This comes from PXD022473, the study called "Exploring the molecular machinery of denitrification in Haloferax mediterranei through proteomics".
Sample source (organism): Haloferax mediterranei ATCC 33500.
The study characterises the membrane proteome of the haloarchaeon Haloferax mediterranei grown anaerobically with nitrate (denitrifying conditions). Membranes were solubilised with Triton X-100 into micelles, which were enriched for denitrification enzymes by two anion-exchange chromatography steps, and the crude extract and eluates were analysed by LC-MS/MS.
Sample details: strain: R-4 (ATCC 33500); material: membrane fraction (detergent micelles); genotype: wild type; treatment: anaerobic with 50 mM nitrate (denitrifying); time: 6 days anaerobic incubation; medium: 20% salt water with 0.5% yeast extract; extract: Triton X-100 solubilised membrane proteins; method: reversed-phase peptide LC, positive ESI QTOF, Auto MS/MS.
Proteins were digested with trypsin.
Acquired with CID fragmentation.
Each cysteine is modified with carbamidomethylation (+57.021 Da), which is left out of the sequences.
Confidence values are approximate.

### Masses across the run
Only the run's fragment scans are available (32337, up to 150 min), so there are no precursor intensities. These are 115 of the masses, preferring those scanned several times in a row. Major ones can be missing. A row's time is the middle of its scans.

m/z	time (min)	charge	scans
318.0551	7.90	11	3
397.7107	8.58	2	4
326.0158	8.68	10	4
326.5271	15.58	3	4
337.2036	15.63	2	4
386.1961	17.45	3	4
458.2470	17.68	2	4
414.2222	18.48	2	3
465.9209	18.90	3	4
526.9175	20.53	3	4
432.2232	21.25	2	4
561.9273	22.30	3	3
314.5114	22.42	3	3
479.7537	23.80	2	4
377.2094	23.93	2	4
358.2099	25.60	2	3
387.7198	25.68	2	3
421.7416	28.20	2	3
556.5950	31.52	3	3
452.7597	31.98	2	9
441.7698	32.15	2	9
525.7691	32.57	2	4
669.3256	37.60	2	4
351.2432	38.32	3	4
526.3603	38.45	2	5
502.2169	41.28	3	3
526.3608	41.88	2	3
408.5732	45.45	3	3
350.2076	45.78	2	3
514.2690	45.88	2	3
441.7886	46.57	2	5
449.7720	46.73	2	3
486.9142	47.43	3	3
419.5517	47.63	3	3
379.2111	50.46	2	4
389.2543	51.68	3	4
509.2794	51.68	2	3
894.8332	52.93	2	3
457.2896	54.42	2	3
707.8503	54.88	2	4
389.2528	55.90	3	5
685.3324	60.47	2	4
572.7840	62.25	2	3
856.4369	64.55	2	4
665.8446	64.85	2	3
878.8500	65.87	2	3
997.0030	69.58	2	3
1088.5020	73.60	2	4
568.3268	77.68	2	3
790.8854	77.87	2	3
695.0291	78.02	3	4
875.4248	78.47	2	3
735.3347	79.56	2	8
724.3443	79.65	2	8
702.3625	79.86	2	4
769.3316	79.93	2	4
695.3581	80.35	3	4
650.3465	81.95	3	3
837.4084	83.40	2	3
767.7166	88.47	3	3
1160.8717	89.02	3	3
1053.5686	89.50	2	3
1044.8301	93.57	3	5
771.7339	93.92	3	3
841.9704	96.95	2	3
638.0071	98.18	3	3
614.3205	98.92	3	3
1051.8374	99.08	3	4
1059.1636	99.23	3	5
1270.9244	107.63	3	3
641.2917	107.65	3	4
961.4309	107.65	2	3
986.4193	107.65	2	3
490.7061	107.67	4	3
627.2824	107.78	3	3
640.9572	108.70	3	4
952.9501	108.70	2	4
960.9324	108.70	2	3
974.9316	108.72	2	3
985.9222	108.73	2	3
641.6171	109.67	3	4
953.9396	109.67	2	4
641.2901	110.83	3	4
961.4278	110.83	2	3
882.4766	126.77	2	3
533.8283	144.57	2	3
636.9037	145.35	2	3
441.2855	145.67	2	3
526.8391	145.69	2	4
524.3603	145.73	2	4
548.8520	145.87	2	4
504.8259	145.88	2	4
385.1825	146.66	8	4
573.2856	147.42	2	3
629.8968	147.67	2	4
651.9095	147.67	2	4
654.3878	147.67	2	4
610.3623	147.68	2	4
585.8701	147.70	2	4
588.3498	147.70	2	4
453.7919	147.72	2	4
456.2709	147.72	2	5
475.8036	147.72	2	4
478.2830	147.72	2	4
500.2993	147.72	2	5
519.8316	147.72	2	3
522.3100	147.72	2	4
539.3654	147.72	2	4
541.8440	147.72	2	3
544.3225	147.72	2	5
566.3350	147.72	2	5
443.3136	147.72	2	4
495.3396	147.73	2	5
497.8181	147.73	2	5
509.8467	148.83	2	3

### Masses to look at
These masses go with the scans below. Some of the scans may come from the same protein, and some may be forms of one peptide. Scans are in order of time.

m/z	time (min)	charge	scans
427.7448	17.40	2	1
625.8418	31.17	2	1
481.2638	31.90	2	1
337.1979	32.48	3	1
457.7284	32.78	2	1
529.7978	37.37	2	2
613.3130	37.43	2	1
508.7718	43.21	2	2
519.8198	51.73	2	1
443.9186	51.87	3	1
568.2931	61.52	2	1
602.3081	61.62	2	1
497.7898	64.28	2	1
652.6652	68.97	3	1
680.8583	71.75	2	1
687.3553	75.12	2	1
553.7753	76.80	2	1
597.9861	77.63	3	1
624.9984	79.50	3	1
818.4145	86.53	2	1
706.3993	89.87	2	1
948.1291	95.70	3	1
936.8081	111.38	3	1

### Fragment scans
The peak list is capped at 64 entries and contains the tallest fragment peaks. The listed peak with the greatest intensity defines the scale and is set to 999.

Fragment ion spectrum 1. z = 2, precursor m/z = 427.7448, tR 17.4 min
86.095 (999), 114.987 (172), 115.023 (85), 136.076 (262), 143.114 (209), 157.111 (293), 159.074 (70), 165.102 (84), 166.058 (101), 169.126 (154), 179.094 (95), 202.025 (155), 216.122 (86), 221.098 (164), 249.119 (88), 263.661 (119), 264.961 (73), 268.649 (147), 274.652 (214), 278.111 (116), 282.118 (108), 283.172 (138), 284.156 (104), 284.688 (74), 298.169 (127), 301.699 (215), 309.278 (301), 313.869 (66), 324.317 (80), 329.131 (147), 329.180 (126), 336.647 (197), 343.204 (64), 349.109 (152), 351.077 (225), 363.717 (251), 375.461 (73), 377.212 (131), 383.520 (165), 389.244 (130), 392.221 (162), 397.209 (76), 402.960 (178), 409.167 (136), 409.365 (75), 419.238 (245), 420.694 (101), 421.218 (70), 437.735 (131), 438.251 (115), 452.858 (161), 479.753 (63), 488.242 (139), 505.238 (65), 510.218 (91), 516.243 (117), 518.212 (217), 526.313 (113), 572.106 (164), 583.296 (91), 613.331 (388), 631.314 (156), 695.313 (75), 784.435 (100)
Peak annotations: 86.095 [imm(L/I)] | 263.661 [y4++] | 298.169 [y5-H2O++] | 329.180 [b4] | 363.717 [y6++] | 389.244 [y3] | 392.221 [y7++] | 419.238 [p-NH3++] | 526.313 [y4] | 613.331 [y5]
Top hit: AGLSHTLR
Confidence: almost certain, 99%
Competing matches: none

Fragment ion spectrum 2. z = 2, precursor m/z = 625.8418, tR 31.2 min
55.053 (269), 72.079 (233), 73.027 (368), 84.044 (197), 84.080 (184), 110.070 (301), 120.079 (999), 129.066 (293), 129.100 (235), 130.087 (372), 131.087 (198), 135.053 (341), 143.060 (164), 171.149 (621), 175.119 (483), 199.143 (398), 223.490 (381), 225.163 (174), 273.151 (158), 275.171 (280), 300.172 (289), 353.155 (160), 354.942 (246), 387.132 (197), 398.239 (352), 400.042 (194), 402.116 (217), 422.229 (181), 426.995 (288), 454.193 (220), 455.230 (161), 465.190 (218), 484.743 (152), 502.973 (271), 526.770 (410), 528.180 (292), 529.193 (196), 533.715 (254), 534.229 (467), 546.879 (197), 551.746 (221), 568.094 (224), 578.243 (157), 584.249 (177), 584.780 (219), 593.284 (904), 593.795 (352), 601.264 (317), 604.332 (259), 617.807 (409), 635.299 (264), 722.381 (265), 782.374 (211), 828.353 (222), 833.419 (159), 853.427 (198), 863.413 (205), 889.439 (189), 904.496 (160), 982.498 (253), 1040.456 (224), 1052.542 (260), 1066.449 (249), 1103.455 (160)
Peak annotations: none
Top hit: no reliable match

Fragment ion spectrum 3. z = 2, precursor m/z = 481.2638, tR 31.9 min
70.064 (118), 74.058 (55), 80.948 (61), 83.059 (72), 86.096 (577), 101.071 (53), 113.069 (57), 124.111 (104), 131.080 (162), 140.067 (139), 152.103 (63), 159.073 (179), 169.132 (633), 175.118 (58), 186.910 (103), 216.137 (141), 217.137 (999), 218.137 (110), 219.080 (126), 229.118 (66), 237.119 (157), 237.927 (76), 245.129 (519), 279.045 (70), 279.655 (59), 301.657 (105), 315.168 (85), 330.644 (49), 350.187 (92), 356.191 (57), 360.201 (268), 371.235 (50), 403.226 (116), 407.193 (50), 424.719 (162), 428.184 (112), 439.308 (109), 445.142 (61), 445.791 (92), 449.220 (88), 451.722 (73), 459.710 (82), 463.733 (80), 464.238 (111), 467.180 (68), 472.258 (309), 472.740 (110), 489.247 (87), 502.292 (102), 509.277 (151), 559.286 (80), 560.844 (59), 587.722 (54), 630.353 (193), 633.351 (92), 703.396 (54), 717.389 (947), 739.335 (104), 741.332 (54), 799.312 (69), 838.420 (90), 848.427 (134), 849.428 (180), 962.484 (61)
Peak annotations: 86.096 [imm(L/I)] | 101.071 [imm(Q)] | 175.118 [y1] | 217.137 [a2] | 219.080 [internal-MS] | 229.118 [internal-VE] | 245.129 [b2] | 350.187 [y6-H2O++] | 403.226 [y3] | 424.719 [y7++] | 472.258 [p-H2O++] | 472.740 [p-NH3++] | 502.292 [y4] | 559.286 [b5] | 630.353 [y5] | 717.389 [y6] | 848.427 [y7]
Top hit: IMSQVEVR
Confidence: highly likely, 90%
Competing matches: none

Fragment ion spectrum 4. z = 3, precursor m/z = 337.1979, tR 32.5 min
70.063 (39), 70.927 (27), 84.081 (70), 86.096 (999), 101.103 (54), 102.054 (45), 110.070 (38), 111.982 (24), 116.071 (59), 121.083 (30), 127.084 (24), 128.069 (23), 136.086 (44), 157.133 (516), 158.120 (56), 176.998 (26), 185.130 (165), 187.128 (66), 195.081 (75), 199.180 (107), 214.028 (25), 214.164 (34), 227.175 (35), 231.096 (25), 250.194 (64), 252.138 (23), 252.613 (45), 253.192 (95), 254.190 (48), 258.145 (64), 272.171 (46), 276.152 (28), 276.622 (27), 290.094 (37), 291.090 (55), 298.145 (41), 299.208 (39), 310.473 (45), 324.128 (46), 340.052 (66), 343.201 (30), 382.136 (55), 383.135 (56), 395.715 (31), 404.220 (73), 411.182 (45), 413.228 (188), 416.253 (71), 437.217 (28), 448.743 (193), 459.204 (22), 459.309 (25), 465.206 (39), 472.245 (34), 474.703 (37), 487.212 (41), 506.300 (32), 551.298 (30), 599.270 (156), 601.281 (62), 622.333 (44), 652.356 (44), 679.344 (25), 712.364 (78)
Peak annotations: 84.081 [imm(K-NH3)] | 86.096 [imm(L/I)] | 102.054 [imm(E)] | 110.070 [imm(H)] | 157.133 [a2] | 185.130 [b2] | 199.180 [internal-LI-CO] | 227.175 [internal-LI] | 258.145 [y2-H2O] | 276.152 [y2] | 324.128 [internal-AHD] | 382.136 [internal-HDE] | 404.220 [y7-H2O++] | 413.228 [y7++] | 448.743 [y8++] | 599.270 [y5] | 712.364 [y6]
Top hit: LALIAHDEK
Confidence: highly likely, 90%
Competing matches: none

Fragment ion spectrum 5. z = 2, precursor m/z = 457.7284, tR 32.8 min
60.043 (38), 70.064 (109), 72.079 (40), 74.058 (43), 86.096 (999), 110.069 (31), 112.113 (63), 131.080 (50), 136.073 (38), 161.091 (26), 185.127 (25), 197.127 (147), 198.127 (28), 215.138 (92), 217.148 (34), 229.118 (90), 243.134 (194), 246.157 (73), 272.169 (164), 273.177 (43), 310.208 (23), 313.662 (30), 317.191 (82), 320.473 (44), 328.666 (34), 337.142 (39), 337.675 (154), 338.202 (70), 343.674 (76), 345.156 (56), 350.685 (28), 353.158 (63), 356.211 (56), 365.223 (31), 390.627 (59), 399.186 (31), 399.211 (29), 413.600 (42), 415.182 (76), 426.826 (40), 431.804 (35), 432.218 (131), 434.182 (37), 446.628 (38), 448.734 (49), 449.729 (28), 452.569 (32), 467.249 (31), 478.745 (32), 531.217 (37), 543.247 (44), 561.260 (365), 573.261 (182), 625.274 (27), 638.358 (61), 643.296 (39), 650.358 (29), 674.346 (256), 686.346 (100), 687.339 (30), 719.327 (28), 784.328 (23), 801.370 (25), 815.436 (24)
Peak annotations: 70.064 [imm(P)] | 86.096 [imm(L/I)] | 229.118 [b2] | 272.169 [y2] | 343.674 [y6++] | 415.182 [internal-DIGE] | 448.734 [p-H2O++] | 573.261 [y5] | 625.274 [b6-H2O] | 643.296 [b6] | 686.346 [y6] | 801.370 [y7]
Top hit: LDIGEDPR
Confidence: highly likely, 90%
Competing matches: none

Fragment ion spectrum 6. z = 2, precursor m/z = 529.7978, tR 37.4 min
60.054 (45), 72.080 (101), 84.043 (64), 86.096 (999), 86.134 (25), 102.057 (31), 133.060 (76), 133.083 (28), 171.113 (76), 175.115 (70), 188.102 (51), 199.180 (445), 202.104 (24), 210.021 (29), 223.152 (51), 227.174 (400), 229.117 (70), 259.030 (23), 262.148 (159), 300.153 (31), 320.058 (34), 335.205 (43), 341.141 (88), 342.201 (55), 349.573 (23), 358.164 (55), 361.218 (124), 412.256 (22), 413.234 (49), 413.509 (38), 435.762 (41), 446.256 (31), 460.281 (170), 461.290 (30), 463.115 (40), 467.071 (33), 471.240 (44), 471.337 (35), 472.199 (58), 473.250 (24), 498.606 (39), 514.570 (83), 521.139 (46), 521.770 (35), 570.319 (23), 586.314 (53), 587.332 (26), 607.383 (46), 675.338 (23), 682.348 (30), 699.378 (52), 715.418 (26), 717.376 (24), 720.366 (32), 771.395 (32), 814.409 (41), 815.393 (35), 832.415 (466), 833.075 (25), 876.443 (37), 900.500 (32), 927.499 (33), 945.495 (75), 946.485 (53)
Peak annotations: 72.080 [imm(V)] | 84.043 [imm(E-H2O)] | 86.096 [imm(L/I)] | 175.115 [y1] | 199.180 [a2] | 227.174 [b2] | 229.117 [internal-LD] | 262.148 [y2] | 342.201 [b3] | 361.218 [y3] | 460.281 [y4] | 471.240 [b4] | 472.199 [internal-DEQV] | 473.250 [y8++] | 699.378 [y6-H2O] | 717.376 [y6] | 814.409 [y7-H2O] | 815.393 [y7-NH3] | 832.415 [y7] | 945.495 [y8]
Top hit: ILDEQVVSR
Confidence: almost certain, 99%
Competing matches: none

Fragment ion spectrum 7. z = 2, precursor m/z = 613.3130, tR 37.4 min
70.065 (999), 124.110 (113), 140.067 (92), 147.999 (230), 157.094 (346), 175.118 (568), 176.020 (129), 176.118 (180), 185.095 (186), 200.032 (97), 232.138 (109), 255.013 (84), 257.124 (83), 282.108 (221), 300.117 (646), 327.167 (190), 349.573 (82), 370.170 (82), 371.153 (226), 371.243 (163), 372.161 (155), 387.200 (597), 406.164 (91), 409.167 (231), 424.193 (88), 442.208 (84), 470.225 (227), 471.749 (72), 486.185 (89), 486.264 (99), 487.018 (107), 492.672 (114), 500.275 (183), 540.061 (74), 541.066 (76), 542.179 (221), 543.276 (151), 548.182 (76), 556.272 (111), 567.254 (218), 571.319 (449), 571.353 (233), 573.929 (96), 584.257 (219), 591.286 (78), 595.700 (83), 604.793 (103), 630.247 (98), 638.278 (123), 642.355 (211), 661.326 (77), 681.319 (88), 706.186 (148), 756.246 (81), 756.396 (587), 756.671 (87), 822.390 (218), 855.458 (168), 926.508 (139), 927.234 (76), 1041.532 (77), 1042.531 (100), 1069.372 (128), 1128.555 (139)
Peak annotations: 70.065 [imm(P)] | 157.094 [a2] | 175.118 [y1] | 185.095 [b2] | 257.124 [internal-NAA] | 282.108 [b3-H2O] | 300.117 [b3] | 370.170 [y3-NH3] | 371.153 [b4] | 387.200 [y3] | 470.225 [b5] | 500.275 [y4] | 556.272 [y11-NH3++] | 571.319 [y5] | 584.257 [b6] | 604.793 [p-NH3++] | 638.278 [b7-NH3] | 642.355 [y6] | 756.396 [y7] | 822.390 [b9-NH3] | 855.458 [y8] | 926.508 [y9] | 1041.532 [y10] | 1042.531 [y10 M+1] | 1128.555 [y11]
Top hit: PSDAVNAALPDR
Confidence: almost certain, 99%
Competing matches: none

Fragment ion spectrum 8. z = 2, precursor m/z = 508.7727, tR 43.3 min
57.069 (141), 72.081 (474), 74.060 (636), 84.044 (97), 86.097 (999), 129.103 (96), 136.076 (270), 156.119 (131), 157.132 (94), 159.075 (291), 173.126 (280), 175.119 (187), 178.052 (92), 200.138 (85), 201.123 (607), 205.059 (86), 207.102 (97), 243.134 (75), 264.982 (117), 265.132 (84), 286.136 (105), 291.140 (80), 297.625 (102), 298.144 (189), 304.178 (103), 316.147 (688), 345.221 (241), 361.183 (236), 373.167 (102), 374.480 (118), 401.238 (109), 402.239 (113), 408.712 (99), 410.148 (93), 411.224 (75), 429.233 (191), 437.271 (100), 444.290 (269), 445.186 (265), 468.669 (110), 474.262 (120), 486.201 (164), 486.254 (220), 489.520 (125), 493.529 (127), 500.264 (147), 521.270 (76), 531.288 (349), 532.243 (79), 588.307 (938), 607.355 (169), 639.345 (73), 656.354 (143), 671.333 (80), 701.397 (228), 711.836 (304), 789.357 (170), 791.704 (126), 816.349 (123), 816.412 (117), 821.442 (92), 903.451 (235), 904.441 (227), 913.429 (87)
Peak annotations: 86.097 [imm(L/I)] | 173.126 [a2] | 175.119 [y1] | 201.123 [b2] | 298.144 [b3-H2O] | 316.147 [b3] | 361.183 [y3] | 373.167 [internal-SDLG] | 401.238 [a4] | 408.712 [y8++] | 411.224 [b4-H2O] | 429.233 [b4] | 474.262 [y4] | 486.254 [b5] | 500.264 [p-NH3++] | 531.288 [y5] | 588.307 [y6] | 656.354 [b7] | 701.397 [y7] | 816.412 [y8] | 903.451 [y9]
Top hit: LSDLGGLADR
Confidence: almost certain, 99%
Competing matches: none

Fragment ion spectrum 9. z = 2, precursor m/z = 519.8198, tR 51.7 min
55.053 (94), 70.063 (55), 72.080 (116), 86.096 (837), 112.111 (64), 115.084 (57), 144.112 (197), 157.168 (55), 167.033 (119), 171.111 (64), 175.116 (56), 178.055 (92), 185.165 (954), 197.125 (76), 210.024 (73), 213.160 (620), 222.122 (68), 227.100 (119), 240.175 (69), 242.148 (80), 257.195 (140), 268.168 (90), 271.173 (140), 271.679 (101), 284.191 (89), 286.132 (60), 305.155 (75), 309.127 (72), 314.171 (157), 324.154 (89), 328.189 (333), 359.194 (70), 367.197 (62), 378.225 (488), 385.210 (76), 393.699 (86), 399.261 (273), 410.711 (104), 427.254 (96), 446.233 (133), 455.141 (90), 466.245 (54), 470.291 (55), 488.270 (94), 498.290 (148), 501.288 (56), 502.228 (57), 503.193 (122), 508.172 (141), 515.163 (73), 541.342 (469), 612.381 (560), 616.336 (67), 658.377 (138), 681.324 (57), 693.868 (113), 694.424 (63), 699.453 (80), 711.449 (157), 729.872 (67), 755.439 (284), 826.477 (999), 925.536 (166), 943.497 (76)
Peak annotations: 70.063 [imm(P)] | 72.080 [imm(V)] | 86.096 [imm(L/I)] | 171.111 [internal-VA] | 175.116 [y1] | 185.165 [a2] | 213.160 [b2] | 271.173 [y5++] | 314.171 [internal-VDV] | 328.189 [b3] | 399.261 [a4] | 427.254 [b4] | 498.290 [b5] | 541.342 [y5] | 612.381 [y6] | 694.424 [b7] | 711.449 [y7] | 826.477 [y8] | 925.536 [y9]
Top hit: IVDVAPVAVR
Confidence: almost certain, 99%
Competing matches: none

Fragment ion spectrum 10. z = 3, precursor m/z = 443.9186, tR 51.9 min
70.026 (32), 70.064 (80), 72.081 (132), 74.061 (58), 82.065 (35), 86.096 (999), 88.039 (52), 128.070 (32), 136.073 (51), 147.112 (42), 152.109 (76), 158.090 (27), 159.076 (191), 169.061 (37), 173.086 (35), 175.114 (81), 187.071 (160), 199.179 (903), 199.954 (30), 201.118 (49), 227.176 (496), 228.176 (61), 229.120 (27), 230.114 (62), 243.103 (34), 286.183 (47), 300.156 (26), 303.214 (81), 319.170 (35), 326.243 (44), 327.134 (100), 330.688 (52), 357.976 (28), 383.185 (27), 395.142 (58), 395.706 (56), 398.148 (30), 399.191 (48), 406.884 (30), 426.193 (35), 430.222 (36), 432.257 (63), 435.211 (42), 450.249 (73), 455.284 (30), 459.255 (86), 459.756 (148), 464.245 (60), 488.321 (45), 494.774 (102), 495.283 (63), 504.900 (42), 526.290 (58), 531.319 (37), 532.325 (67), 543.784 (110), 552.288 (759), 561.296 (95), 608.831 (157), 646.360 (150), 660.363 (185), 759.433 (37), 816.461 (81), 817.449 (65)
Peak annotations: 74.061 [y1++] | 86.096 [imm(L/I)] | 88.039 [imm(D)] | 147.112 [y1] | 152.109 [y2++] | 159.076 [internal-TG] | 187.071 [internal-DA] | 199.179 [a2] | 227.176 [b2] | 229.120 [internal-ID] | 230.114 [internal-ATG] | 286.183 [y2-NH3] | 300.156 [internal-IDA] | 303.214 [y2] | 450.249 [y8-H2O++] | 459.255 [y8++] | 494.774 [y9++] | 531.319 [y4] | 543.784 [y10-NH3++] | 552.288 [y10++] | 608.831 [y11++] | 646.360 [y5] | 759.433 [y6] | 816.461 [y7]
Top hit: LIDATGLDIDRK
Confidence: almost certain, 99%
Competing matches: none
Probably mixed in: LLVEIGSR, charge 2, m/z 443.77; its peaks: 319.170 [y3] | 326.243 [b3] | 432.257 [y4] | 455.284 [b4] | 561.296 [y5] | 660.363 [y6]

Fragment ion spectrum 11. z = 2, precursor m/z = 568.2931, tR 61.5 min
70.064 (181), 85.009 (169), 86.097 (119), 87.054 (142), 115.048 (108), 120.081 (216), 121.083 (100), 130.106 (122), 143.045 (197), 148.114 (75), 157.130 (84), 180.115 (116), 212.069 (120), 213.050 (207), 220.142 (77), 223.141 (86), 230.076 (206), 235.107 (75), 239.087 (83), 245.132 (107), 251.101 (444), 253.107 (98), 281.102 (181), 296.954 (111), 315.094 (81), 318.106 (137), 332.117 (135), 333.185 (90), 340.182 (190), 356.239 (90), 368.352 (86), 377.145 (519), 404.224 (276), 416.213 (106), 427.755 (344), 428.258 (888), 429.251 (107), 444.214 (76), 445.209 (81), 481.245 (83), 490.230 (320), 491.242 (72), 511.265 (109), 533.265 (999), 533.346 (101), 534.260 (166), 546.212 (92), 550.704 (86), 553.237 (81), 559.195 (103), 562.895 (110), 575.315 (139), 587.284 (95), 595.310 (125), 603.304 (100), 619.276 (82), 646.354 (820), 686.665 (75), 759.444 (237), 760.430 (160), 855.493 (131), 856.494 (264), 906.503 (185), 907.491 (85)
Peak annotations: 86.097 [imm(L/I)] | 87.054 [a1] | 120.081 [imm(F)] | 212.069 [b2-H2O] | 213.050 [b2-NH3] | 230.076 [b2] | 333.185 [y3] | 377.145 [b3] | 404.224 [y4] | 490.230 [b4] | 511.265 [y9++] | 533.265 [y5] | 575.315 [a5] | 603.304 [b5] | 646.354 [y6] | 759.444 [y7] | 906.503 [y8]
Top hit: NDFLLEATGR
Confidence: almost certain, 99%
Competing matches: none

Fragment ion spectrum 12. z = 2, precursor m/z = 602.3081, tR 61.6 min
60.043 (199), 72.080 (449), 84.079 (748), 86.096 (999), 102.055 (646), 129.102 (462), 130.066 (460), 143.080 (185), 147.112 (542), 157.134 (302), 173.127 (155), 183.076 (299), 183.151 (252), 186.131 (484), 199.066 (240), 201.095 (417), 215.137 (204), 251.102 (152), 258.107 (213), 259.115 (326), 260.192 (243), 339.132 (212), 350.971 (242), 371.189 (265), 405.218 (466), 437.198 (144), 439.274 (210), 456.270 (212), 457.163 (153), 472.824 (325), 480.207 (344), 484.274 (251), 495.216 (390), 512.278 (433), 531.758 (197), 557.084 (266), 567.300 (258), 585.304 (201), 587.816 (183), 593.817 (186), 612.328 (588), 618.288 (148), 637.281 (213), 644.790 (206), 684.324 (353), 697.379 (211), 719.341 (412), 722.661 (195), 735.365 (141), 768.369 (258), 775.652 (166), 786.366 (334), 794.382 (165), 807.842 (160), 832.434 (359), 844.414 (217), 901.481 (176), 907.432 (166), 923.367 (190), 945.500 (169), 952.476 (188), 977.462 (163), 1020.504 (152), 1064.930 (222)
Peak annotations: 86.096 [imm(L/I)] | 102.055 [imm(E)] | 258.107 [b3] | 371.189 [b4] | 484.274 [b5] | 618.288 [y5] | 719.341 [y6] | 832.434 [y7] | 945.500 [y8]
Top hit: AGELLTEAGWR isolated at M+1
Confidence: about even, 45%
Competing matches: none

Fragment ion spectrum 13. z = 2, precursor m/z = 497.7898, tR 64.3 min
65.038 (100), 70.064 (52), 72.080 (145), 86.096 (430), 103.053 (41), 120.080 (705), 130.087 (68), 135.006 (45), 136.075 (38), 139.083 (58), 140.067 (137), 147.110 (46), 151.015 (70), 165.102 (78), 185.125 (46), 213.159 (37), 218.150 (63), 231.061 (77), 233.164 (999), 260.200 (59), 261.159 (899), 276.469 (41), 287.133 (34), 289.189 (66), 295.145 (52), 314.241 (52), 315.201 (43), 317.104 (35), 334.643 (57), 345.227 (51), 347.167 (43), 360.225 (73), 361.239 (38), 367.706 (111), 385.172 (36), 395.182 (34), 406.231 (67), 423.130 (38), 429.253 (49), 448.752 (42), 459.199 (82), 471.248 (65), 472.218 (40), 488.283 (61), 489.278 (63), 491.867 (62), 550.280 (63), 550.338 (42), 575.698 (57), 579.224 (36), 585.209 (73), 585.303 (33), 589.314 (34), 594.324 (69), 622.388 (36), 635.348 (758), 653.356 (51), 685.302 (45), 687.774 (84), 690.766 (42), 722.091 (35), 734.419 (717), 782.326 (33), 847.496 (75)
Peak annotations: 72.080 [imm(V)] | 86.096 [imm(L/I)] | 120.080 [imm(F)] | 130.087 [y1-NH3] | 147.110 [y1] | 213.159 [internal-LV] | 218.150 [y2] | 233.164 [a2] | 261.159 [b2] | 289.189 [y3] | 347.167 [internal-FQA] | 360.225 [b3] | 367.706 [y7++] | 471.248 [y5-NH3] | 488.283 [y5] | 489.278 [p-NH3++] | 635.348 [b5] | 734.419 [y7] | 847.496 [y8]
Top hit: FLVFQAAAK
Confidence: almost certain, 99%
Competing matches: none

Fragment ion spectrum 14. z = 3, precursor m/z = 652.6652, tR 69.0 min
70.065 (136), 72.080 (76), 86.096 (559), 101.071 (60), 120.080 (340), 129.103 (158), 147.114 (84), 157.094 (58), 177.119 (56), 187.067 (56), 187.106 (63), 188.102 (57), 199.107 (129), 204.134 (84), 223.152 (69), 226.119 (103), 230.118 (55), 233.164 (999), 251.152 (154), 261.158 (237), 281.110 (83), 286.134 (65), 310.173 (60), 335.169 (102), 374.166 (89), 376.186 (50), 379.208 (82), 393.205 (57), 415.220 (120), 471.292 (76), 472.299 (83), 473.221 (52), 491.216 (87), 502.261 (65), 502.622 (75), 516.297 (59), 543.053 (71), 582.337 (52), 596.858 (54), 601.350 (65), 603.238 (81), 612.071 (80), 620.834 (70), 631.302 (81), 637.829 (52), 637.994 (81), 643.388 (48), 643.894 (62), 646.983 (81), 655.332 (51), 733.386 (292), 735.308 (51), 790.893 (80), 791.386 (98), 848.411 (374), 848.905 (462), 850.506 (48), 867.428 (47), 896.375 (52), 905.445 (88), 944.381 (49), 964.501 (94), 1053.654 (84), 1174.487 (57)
Peak annotations: 70.065 [imm(P)] | 72.080 [imm(V)] | 86.096 [imm(L/I)] | 120.080 [imm(F)] | 129.103 [y1-H2O] | 147.114 [y1] | 233.164 [a2] | 261.158 [b2] | 310.173 [y2] | 376.186 [b3] | 491.216 [b4] | 646.983 [p-NH3+++] | 655.332 [internal-PDTEVI] | 733.386 [y12++] | 790.893 [y13++] | 848.411 [y14++] | 848.905 [y14++ M+1] | 905.445 [b15++] | 964.501 [y8]
Top hit: FIDDPEFKPDTEVIYK
Confidence: highly likely, 90%
Competing matches: none

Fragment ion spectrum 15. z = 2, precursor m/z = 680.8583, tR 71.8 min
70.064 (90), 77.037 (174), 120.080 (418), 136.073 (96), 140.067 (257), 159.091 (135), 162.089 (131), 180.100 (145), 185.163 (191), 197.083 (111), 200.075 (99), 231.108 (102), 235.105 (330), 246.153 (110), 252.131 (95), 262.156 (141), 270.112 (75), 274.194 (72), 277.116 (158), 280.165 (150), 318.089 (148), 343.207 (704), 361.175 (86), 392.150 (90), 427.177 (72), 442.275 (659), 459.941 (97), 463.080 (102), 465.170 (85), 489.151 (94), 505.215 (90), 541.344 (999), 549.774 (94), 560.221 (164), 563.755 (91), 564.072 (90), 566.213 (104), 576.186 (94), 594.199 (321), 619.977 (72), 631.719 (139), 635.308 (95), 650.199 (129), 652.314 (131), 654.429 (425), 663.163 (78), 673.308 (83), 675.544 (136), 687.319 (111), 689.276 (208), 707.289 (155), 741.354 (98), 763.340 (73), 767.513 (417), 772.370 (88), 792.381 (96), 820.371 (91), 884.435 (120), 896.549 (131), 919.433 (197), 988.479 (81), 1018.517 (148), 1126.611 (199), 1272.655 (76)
Peak annotations: 70.064 [imm(P)] | 120.080 [imm(F)] | 235.105 [b2] | 246.153 [y2] | 343.207 [y3] | 442.275 [y4] | 465.170 [b4] | 541.344 [y5] | 576.186 [b5-H2O] | 594.199 [b5] | 654.429 [y6] | 689.276 [b6-H2O] | 707.289 [b6] | 767.513 [y7] | 792.381 [a7] | 820.371 [b7] | 896.549 [y8] | 919.433 [b8] | 1018.517 [b9] | 1126.611 [y10]
Top hit: FSDDELLVVPAR
Confidence: almost certain, 99%
Competing matches: none

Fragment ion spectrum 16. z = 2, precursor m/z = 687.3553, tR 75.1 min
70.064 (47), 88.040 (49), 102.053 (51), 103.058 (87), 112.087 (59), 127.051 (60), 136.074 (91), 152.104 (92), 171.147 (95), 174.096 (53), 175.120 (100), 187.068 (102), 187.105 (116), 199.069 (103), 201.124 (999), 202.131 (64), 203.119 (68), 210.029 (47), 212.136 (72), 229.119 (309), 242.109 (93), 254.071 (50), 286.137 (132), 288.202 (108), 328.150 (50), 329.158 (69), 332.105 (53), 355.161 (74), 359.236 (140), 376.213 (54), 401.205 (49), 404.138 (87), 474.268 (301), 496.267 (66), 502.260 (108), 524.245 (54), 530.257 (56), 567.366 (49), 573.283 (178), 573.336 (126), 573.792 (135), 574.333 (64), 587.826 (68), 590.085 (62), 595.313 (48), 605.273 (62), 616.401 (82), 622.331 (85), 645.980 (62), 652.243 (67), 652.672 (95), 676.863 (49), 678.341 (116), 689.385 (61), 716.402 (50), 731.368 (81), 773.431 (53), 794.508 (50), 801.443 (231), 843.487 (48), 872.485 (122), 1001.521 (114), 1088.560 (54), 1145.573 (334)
Peak annotations: 88.040 [a1] | 102.053 [imm(E)] | 112.087 [imm(R-NH3)] | 175.120 [y1] | 201.124 [a2] | 229.119 [b2] | 286.137 [b3] | 288.202 [y2] | 355.161 [b4-H2O] | 359.236 [y3] | 474.268 [y4] | 573.283 [y11++] | 573.336 [y5] | 678.341 [p-H2O++] | 801.443 [y7] | 872.485 [y8] | 1001.521 [y9] | 1088.560 [y10] | 1145.573 [y11]
Top hit: DIGSEADLVDALR
Confidence: highly likely, 90%
Competing matches: none

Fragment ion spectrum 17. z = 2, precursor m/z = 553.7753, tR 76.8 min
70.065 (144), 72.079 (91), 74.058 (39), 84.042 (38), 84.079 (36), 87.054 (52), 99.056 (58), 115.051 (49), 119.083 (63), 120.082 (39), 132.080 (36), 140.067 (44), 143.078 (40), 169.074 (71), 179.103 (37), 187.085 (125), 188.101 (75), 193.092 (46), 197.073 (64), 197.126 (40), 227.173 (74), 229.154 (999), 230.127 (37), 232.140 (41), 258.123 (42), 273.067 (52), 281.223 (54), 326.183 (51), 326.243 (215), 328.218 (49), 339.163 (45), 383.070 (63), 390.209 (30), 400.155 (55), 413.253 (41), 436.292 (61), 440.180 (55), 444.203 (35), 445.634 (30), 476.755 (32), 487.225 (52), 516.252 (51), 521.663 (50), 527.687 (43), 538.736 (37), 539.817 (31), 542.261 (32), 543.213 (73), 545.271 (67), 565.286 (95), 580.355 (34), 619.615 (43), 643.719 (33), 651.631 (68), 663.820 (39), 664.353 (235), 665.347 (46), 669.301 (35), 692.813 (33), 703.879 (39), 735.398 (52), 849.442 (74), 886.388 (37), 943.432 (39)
Peak annotations: 72.079 [imm(V)] | 87.054 [imm(N)] | 120.082 [imm(F)] | 230.127 [a2] | 232.140 [y2] | 258.123 [b2] | 545.271 [p-NH3++] | 565.286 [y4] | 664.353 [y5] | 735.398 [y6] | 849.442 [y7]
Top hit: AWNAVFWGR
Confidence: more likely than not, 65%
Competing matches: none

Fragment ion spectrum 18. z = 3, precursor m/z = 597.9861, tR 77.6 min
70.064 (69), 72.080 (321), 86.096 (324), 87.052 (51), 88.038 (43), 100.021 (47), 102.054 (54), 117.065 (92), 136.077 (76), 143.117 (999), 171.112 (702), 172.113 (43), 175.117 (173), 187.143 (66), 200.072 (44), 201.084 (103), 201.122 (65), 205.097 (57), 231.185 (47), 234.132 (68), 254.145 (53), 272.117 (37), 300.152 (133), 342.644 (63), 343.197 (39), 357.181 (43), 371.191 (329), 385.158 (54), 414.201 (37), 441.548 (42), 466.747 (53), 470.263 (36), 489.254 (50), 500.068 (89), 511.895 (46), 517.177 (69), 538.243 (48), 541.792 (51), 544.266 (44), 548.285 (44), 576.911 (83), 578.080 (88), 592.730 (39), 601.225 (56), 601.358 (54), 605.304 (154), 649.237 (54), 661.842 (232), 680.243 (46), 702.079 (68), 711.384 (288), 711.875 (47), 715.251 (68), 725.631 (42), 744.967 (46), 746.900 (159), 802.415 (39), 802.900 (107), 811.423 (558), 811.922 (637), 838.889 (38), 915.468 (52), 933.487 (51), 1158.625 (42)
Peak annotations: 70.064 [imm(P)] | 72.080 [imm(V)] | 86.096 [imm(L/I)] | 88.038 [imm(D)] | 102.054 [imm(E)] | 136.077 [imm(Y)] | 143.117 [a2] | 171.112 [b2] | 172.113 [b2 M+1] | 175.117 [y1] | 300.152 [b3] | 343.197 [a4] | 371.191 [b4] | 466.747 [y7++] | 470.263 [b5] | 548.285 [y8++] | 605.304 [y9++] | 661.842 [y10++] | 711.384 [y11++] | 746.900 [y12++] | 802.415 [y13-H2O++] | 802.900 [y13-NH3++] | 811.423 [y13++] | 811.922 [y13++ M+1] | 915.468 [y7-NH3]
Top hit: AVEAVLNYPLEDFRR
Confidence: almost certain, 99%
Competing matches: none

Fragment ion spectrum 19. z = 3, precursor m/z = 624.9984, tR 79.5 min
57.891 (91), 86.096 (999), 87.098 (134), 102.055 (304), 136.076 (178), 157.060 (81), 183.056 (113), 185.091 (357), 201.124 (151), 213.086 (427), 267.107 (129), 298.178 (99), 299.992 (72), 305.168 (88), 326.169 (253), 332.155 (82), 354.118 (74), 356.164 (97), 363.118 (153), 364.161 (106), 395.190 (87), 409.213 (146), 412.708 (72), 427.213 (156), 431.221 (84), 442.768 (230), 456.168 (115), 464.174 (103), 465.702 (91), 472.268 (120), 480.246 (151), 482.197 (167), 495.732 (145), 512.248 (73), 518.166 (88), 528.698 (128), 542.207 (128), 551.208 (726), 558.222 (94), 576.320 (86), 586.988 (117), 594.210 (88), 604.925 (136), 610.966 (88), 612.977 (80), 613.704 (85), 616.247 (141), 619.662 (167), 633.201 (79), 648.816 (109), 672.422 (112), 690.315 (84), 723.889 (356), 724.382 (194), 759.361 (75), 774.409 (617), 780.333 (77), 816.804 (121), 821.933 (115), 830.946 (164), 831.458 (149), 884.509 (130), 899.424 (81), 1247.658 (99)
Peak annotations: 86.096 [imm(L/I)] | 87.098 [imm(L/I) M+1] | 102.055 [imm(E)] | 185.091 [a2] | 213.086 [b2] | 267.107 [internal-HE] | 298.178 [a3] | 326.169 [b3] | 364.161 [internal-PHE] | 409.213 [b4-H2O] | 427.213 [b4] | 442.768 [y8++] | 480.246 [b5-H2O] | 648.816 [b12-H2O++] | 723.889 [y13++] | 774.409 [y14++] | 821.933 [y15-H2O++] | 830.946 [y15++] | 884.509 [y8] | 1247.658 [y11]
Top hit: DPLTAQPHEPDISALLR
Confidence: highly likely, 90%
Competing matches: none

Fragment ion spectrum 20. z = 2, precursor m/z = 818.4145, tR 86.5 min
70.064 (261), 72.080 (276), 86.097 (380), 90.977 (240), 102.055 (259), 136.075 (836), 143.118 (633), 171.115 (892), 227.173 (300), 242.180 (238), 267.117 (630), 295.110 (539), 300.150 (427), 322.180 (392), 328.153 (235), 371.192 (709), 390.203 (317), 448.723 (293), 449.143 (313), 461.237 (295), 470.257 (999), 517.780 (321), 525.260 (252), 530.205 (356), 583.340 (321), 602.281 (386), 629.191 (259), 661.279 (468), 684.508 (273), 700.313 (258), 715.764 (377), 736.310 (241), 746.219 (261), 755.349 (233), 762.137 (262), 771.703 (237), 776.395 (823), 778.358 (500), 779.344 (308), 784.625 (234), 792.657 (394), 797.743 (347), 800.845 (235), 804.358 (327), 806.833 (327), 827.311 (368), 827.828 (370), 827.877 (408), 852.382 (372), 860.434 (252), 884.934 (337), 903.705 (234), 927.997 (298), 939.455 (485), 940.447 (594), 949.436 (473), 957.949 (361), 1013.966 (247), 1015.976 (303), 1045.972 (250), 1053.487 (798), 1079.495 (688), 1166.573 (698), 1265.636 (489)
Relative to scan 18, the neutral mass is about 156.12 Da lighter. The peaks in common include that scan's b2, b3, b4 and b5.
Peak annotations: 70.064 [imm(P)] | 72.080 [imm(V)] | 86.097 [imm(L/I)] | 102.055 [imm(E)] | 136.075 [imm(Y)] | 143.118 [a2] | 171.115 [b2] | 300.150 [b3] | 322.180 [y2] | 371.192 [b4] | 470.257 [b5] | 583.340 [b6] | 602.281 [internal-PLEDF] | 776.395 [y6] | 860.434 [b8] | 939.455 [y7] | 1053.487 [y8] | 1166.573 [y9] | 1265.636 [y10]
Top hit: AVEAVLNYPLEDFR
Confidence: highly likely, 90%
Competing matches: none

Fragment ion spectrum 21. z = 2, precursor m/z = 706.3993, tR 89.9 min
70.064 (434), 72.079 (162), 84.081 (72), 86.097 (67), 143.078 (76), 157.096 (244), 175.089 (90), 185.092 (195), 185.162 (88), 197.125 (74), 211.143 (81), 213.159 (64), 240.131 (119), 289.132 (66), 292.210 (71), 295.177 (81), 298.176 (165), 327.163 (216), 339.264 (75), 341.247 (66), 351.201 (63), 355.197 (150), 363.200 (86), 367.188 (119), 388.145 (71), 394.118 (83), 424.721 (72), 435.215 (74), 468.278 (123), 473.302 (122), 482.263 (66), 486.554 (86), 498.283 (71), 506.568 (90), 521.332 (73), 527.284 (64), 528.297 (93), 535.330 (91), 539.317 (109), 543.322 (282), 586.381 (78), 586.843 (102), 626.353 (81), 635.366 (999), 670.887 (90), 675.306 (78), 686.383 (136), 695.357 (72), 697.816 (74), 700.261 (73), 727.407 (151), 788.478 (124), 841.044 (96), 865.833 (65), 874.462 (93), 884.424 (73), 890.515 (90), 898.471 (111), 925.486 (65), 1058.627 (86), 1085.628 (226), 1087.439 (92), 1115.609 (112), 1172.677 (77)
Peak annotations: 70.064 [imm(P)] | 72.079 [imm(V)] | 84.081 [imm(K-NH3)] | 86.097 [imm(L/I)] | 157.096 [internal-GV] | 240.131 [b3] | 327.163 [b4] | 473.302 [y5] | 482.263 [internal-PSPVT] | 543.322 [y11++] | 586.381 [y6] | 586.843 [y12++] | 626.353 [y13-H2O++] | 635.366 [y13++] | 670.887 [y14++] | 788.478 [y8] | 1085.628 [y11] | 1172.677 [y12]
Top hit: AAPSPVTAMLAGVVK
Confidence: almost certain, 99%
Competing matches: none
Probably mixed in: SPIGLAFPEVNLR, charge 2, m/z 706.90; its peaks: 185.092 [b2] | 298.176 [b3] | 355.197 [b4] | 468.278 [b5] | 539.317 [b6] | 686.383 [b7] | 727.407 [y6]

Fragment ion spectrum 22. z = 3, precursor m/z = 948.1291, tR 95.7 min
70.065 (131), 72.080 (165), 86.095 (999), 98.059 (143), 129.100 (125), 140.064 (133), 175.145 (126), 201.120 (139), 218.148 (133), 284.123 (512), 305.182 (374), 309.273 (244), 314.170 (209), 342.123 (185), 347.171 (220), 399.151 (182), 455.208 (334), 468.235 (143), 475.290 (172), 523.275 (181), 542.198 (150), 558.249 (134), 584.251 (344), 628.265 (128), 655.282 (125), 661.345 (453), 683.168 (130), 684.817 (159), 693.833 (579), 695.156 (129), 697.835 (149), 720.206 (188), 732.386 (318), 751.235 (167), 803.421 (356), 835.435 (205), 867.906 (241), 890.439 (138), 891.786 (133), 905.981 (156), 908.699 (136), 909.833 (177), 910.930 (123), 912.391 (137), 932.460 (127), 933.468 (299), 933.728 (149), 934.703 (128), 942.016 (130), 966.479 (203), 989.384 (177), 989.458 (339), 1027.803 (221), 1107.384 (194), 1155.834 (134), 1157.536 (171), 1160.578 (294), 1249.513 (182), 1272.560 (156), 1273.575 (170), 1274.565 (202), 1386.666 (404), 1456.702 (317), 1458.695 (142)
Peak annotations: 70.065 [imm(P)] | 72.080 [imm(V)] | 86.095 [imm(L/I)] | 129.100 [y1-H2O] | 201.120 [y2-NH3] | 218.148 [y2] | 284.123 [internal-ADP] | 305.182 [y3] | 314.170 [internal-LEA] | 399.151 [internal-DPAD] | 455.208 [internal-PEDL] | 475.290 [y5] | 523.275 [y11++] | 584.251 [internal-PEDLE] | 661.345 [y7] | 693.833 [y14++] | 732.386 [y8] | 803.421 [y9] | 932.460 [y10] | 989.458 [b9] | 1157.536 [b11] | 1160.578 [y12] | 1272.560 [b12] | 1386.666 [y14] | 1456.702 [b14]
Top hit: LAVNFEEADPADLAPEDLEAAGEAVSAK
Confidence: highly likely, 90%
Competing matches: none

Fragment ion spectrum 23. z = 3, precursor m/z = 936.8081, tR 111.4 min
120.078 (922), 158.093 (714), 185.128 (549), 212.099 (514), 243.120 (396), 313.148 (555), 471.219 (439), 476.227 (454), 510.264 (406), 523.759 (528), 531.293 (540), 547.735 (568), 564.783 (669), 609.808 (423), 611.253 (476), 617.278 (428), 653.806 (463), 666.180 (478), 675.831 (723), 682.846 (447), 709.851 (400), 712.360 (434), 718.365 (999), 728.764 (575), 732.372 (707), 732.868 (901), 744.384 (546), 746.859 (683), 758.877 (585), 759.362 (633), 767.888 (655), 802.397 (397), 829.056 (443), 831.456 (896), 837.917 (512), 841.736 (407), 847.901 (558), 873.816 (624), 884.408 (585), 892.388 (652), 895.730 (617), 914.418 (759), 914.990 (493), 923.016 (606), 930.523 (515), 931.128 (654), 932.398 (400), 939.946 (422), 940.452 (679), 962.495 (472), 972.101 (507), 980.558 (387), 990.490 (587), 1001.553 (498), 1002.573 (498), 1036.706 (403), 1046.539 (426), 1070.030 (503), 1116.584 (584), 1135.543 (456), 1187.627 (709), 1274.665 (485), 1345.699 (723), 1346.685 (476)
Peak annotations: 158.093 [y1-NH3] | 476.227 [b8++] | 523.759 [b9-H2O++] | 609.808 [b11-H2O++] | 675.831 [b12++] | 718.365 [y6] | 732.372 [b13++] | 732.868 [b13++ M+1] | 758.877 [b14-H2O++] | 759.362 [b14-NH3++] | 767.888 [b14++] | 802.397 [b15-H2O++] | 831.456 [y7] | 837.917 [b16-H2O++] | 930.523 [y8] | 931.128 [p-NH3+++] | 939.946 [b18++] | 940.452 [b18++ M+1] | 1001.553 [y9] | 1116.584 [y10] | 1135.543 [b10] | 1187.627 [y11] | 1274.665 [y12] | 1345.699 [y13]
Top hit: ICDVHQTPLATNLASADAVLDELVSR
Confidence: highly likely, 90%
Competing matches: none

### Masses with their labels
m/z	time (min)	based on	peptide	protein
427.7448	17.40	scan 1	AGLSHTLR	Metal-dependent phosphoesterase (I3R2E3)
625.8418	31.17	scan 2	not assigned	-
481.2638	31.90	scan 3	IMSQVEVR	Uncharacterized protein (I3RA43)
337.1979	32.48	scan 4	LALIAHDEK	mgsA
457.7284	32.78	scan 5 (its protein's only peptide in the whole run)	LDIGEDPR	DUF63 family protein (I3R8G1) (rests on one peptide)
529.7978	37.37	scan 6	ILDEQVVSR	Metal-dependent phosphoesterase (I3R2E3)
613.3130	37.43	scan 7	PSDAVNAALPDR	hyfB
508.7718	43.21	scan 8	LSDLGGLADR	hyfB
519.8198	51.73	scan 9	IVDVAPVAVR	Uncharacterized protein (I3RA43)
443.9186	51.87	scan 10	LIDATGLDIDRK	mgsA
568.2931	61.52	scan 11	NDFLLEATGR	DUF5611 domain-containing protein (I3R1J4)
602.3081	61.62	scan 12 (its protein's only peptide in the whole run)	AGELLTEAGWR isolated at M+1 (only a guess)	oppA, if the peptide is right (rests on one peptide)
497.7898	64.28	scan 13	FLVFQAAAK	hyfB
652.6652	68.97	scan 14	FIDDPEFKPDTEVIYK	Uncharacterized protein (I3RA43)
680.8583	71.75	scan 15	FSDDELLVVPAR	Metal-dependent phosphoesterase (I3R2E3)
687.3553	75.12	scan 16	DIGSEADLVDALR	Metal-dependent phosphoesterase (I3R2E3)
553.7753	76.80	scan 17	AWNAVFWGR (uncertain)	hyfB, if the peptide is right
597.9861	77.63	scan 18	AVEAVLNYPLEDFRR	Uncharacterized protein (I3RA43)
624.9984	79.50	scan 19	DPLTAQPHEPDISALLR	mgsA
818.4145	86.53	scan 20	AVEAVLNYPLEDFR	Uncharacterized protein (I3RA43)
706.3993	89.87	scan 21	AAPSPVTAMLAGVVK	hyfB
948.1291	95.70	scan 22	LAVNFEEADPADLAPEDLEAAGEAVSAK	DUF5611 domain-containing protein (I3R1J4)
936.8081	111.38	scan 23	ICDVHQTPLATNLASADAVLDELVSR	mgsA

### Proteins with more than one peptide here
- Scans 1, 6, 15 and 16: 4 peptides of Metal-dependent phosphoesterase (HFX_0680, I3R2E3). These scans cover residues 15-23, 51-62, 179-191 and 202-209 of its 254 residues.
- Scans 3, 9, 14, 18 and 20: 5 peptides of Uncharacterized protein (HFX_5272, I3RA43). These scans cover residues 57-64, 91-105, 120-135 and 145-154 of its 242 residues.
- Scans 4, 10, 19 and 23: 4 peptides of Methylglyoxal synthase (mgsA, I3R2W1). These scans cover residues 3-11, 41-52 and 80-122 of its 127 residues.
- Scans 7, 8, 13 and 21: 4 peptides of Formate hydrogenlyase subunit 3/multisubunit Na+/H+ antiporter, MnhD subunit (hyfB, I3R3H3). These scans cover residues 244-258, 387-396, 424-432 and 471-482 of its 565 residues. Scan 17 may belong here too.
- Scans 11 and 22: 2 peptides of DUF5611 domain-containing protein (HFX_0368, I3R1J4). These scans cover residues 69-106 of its 126 residues.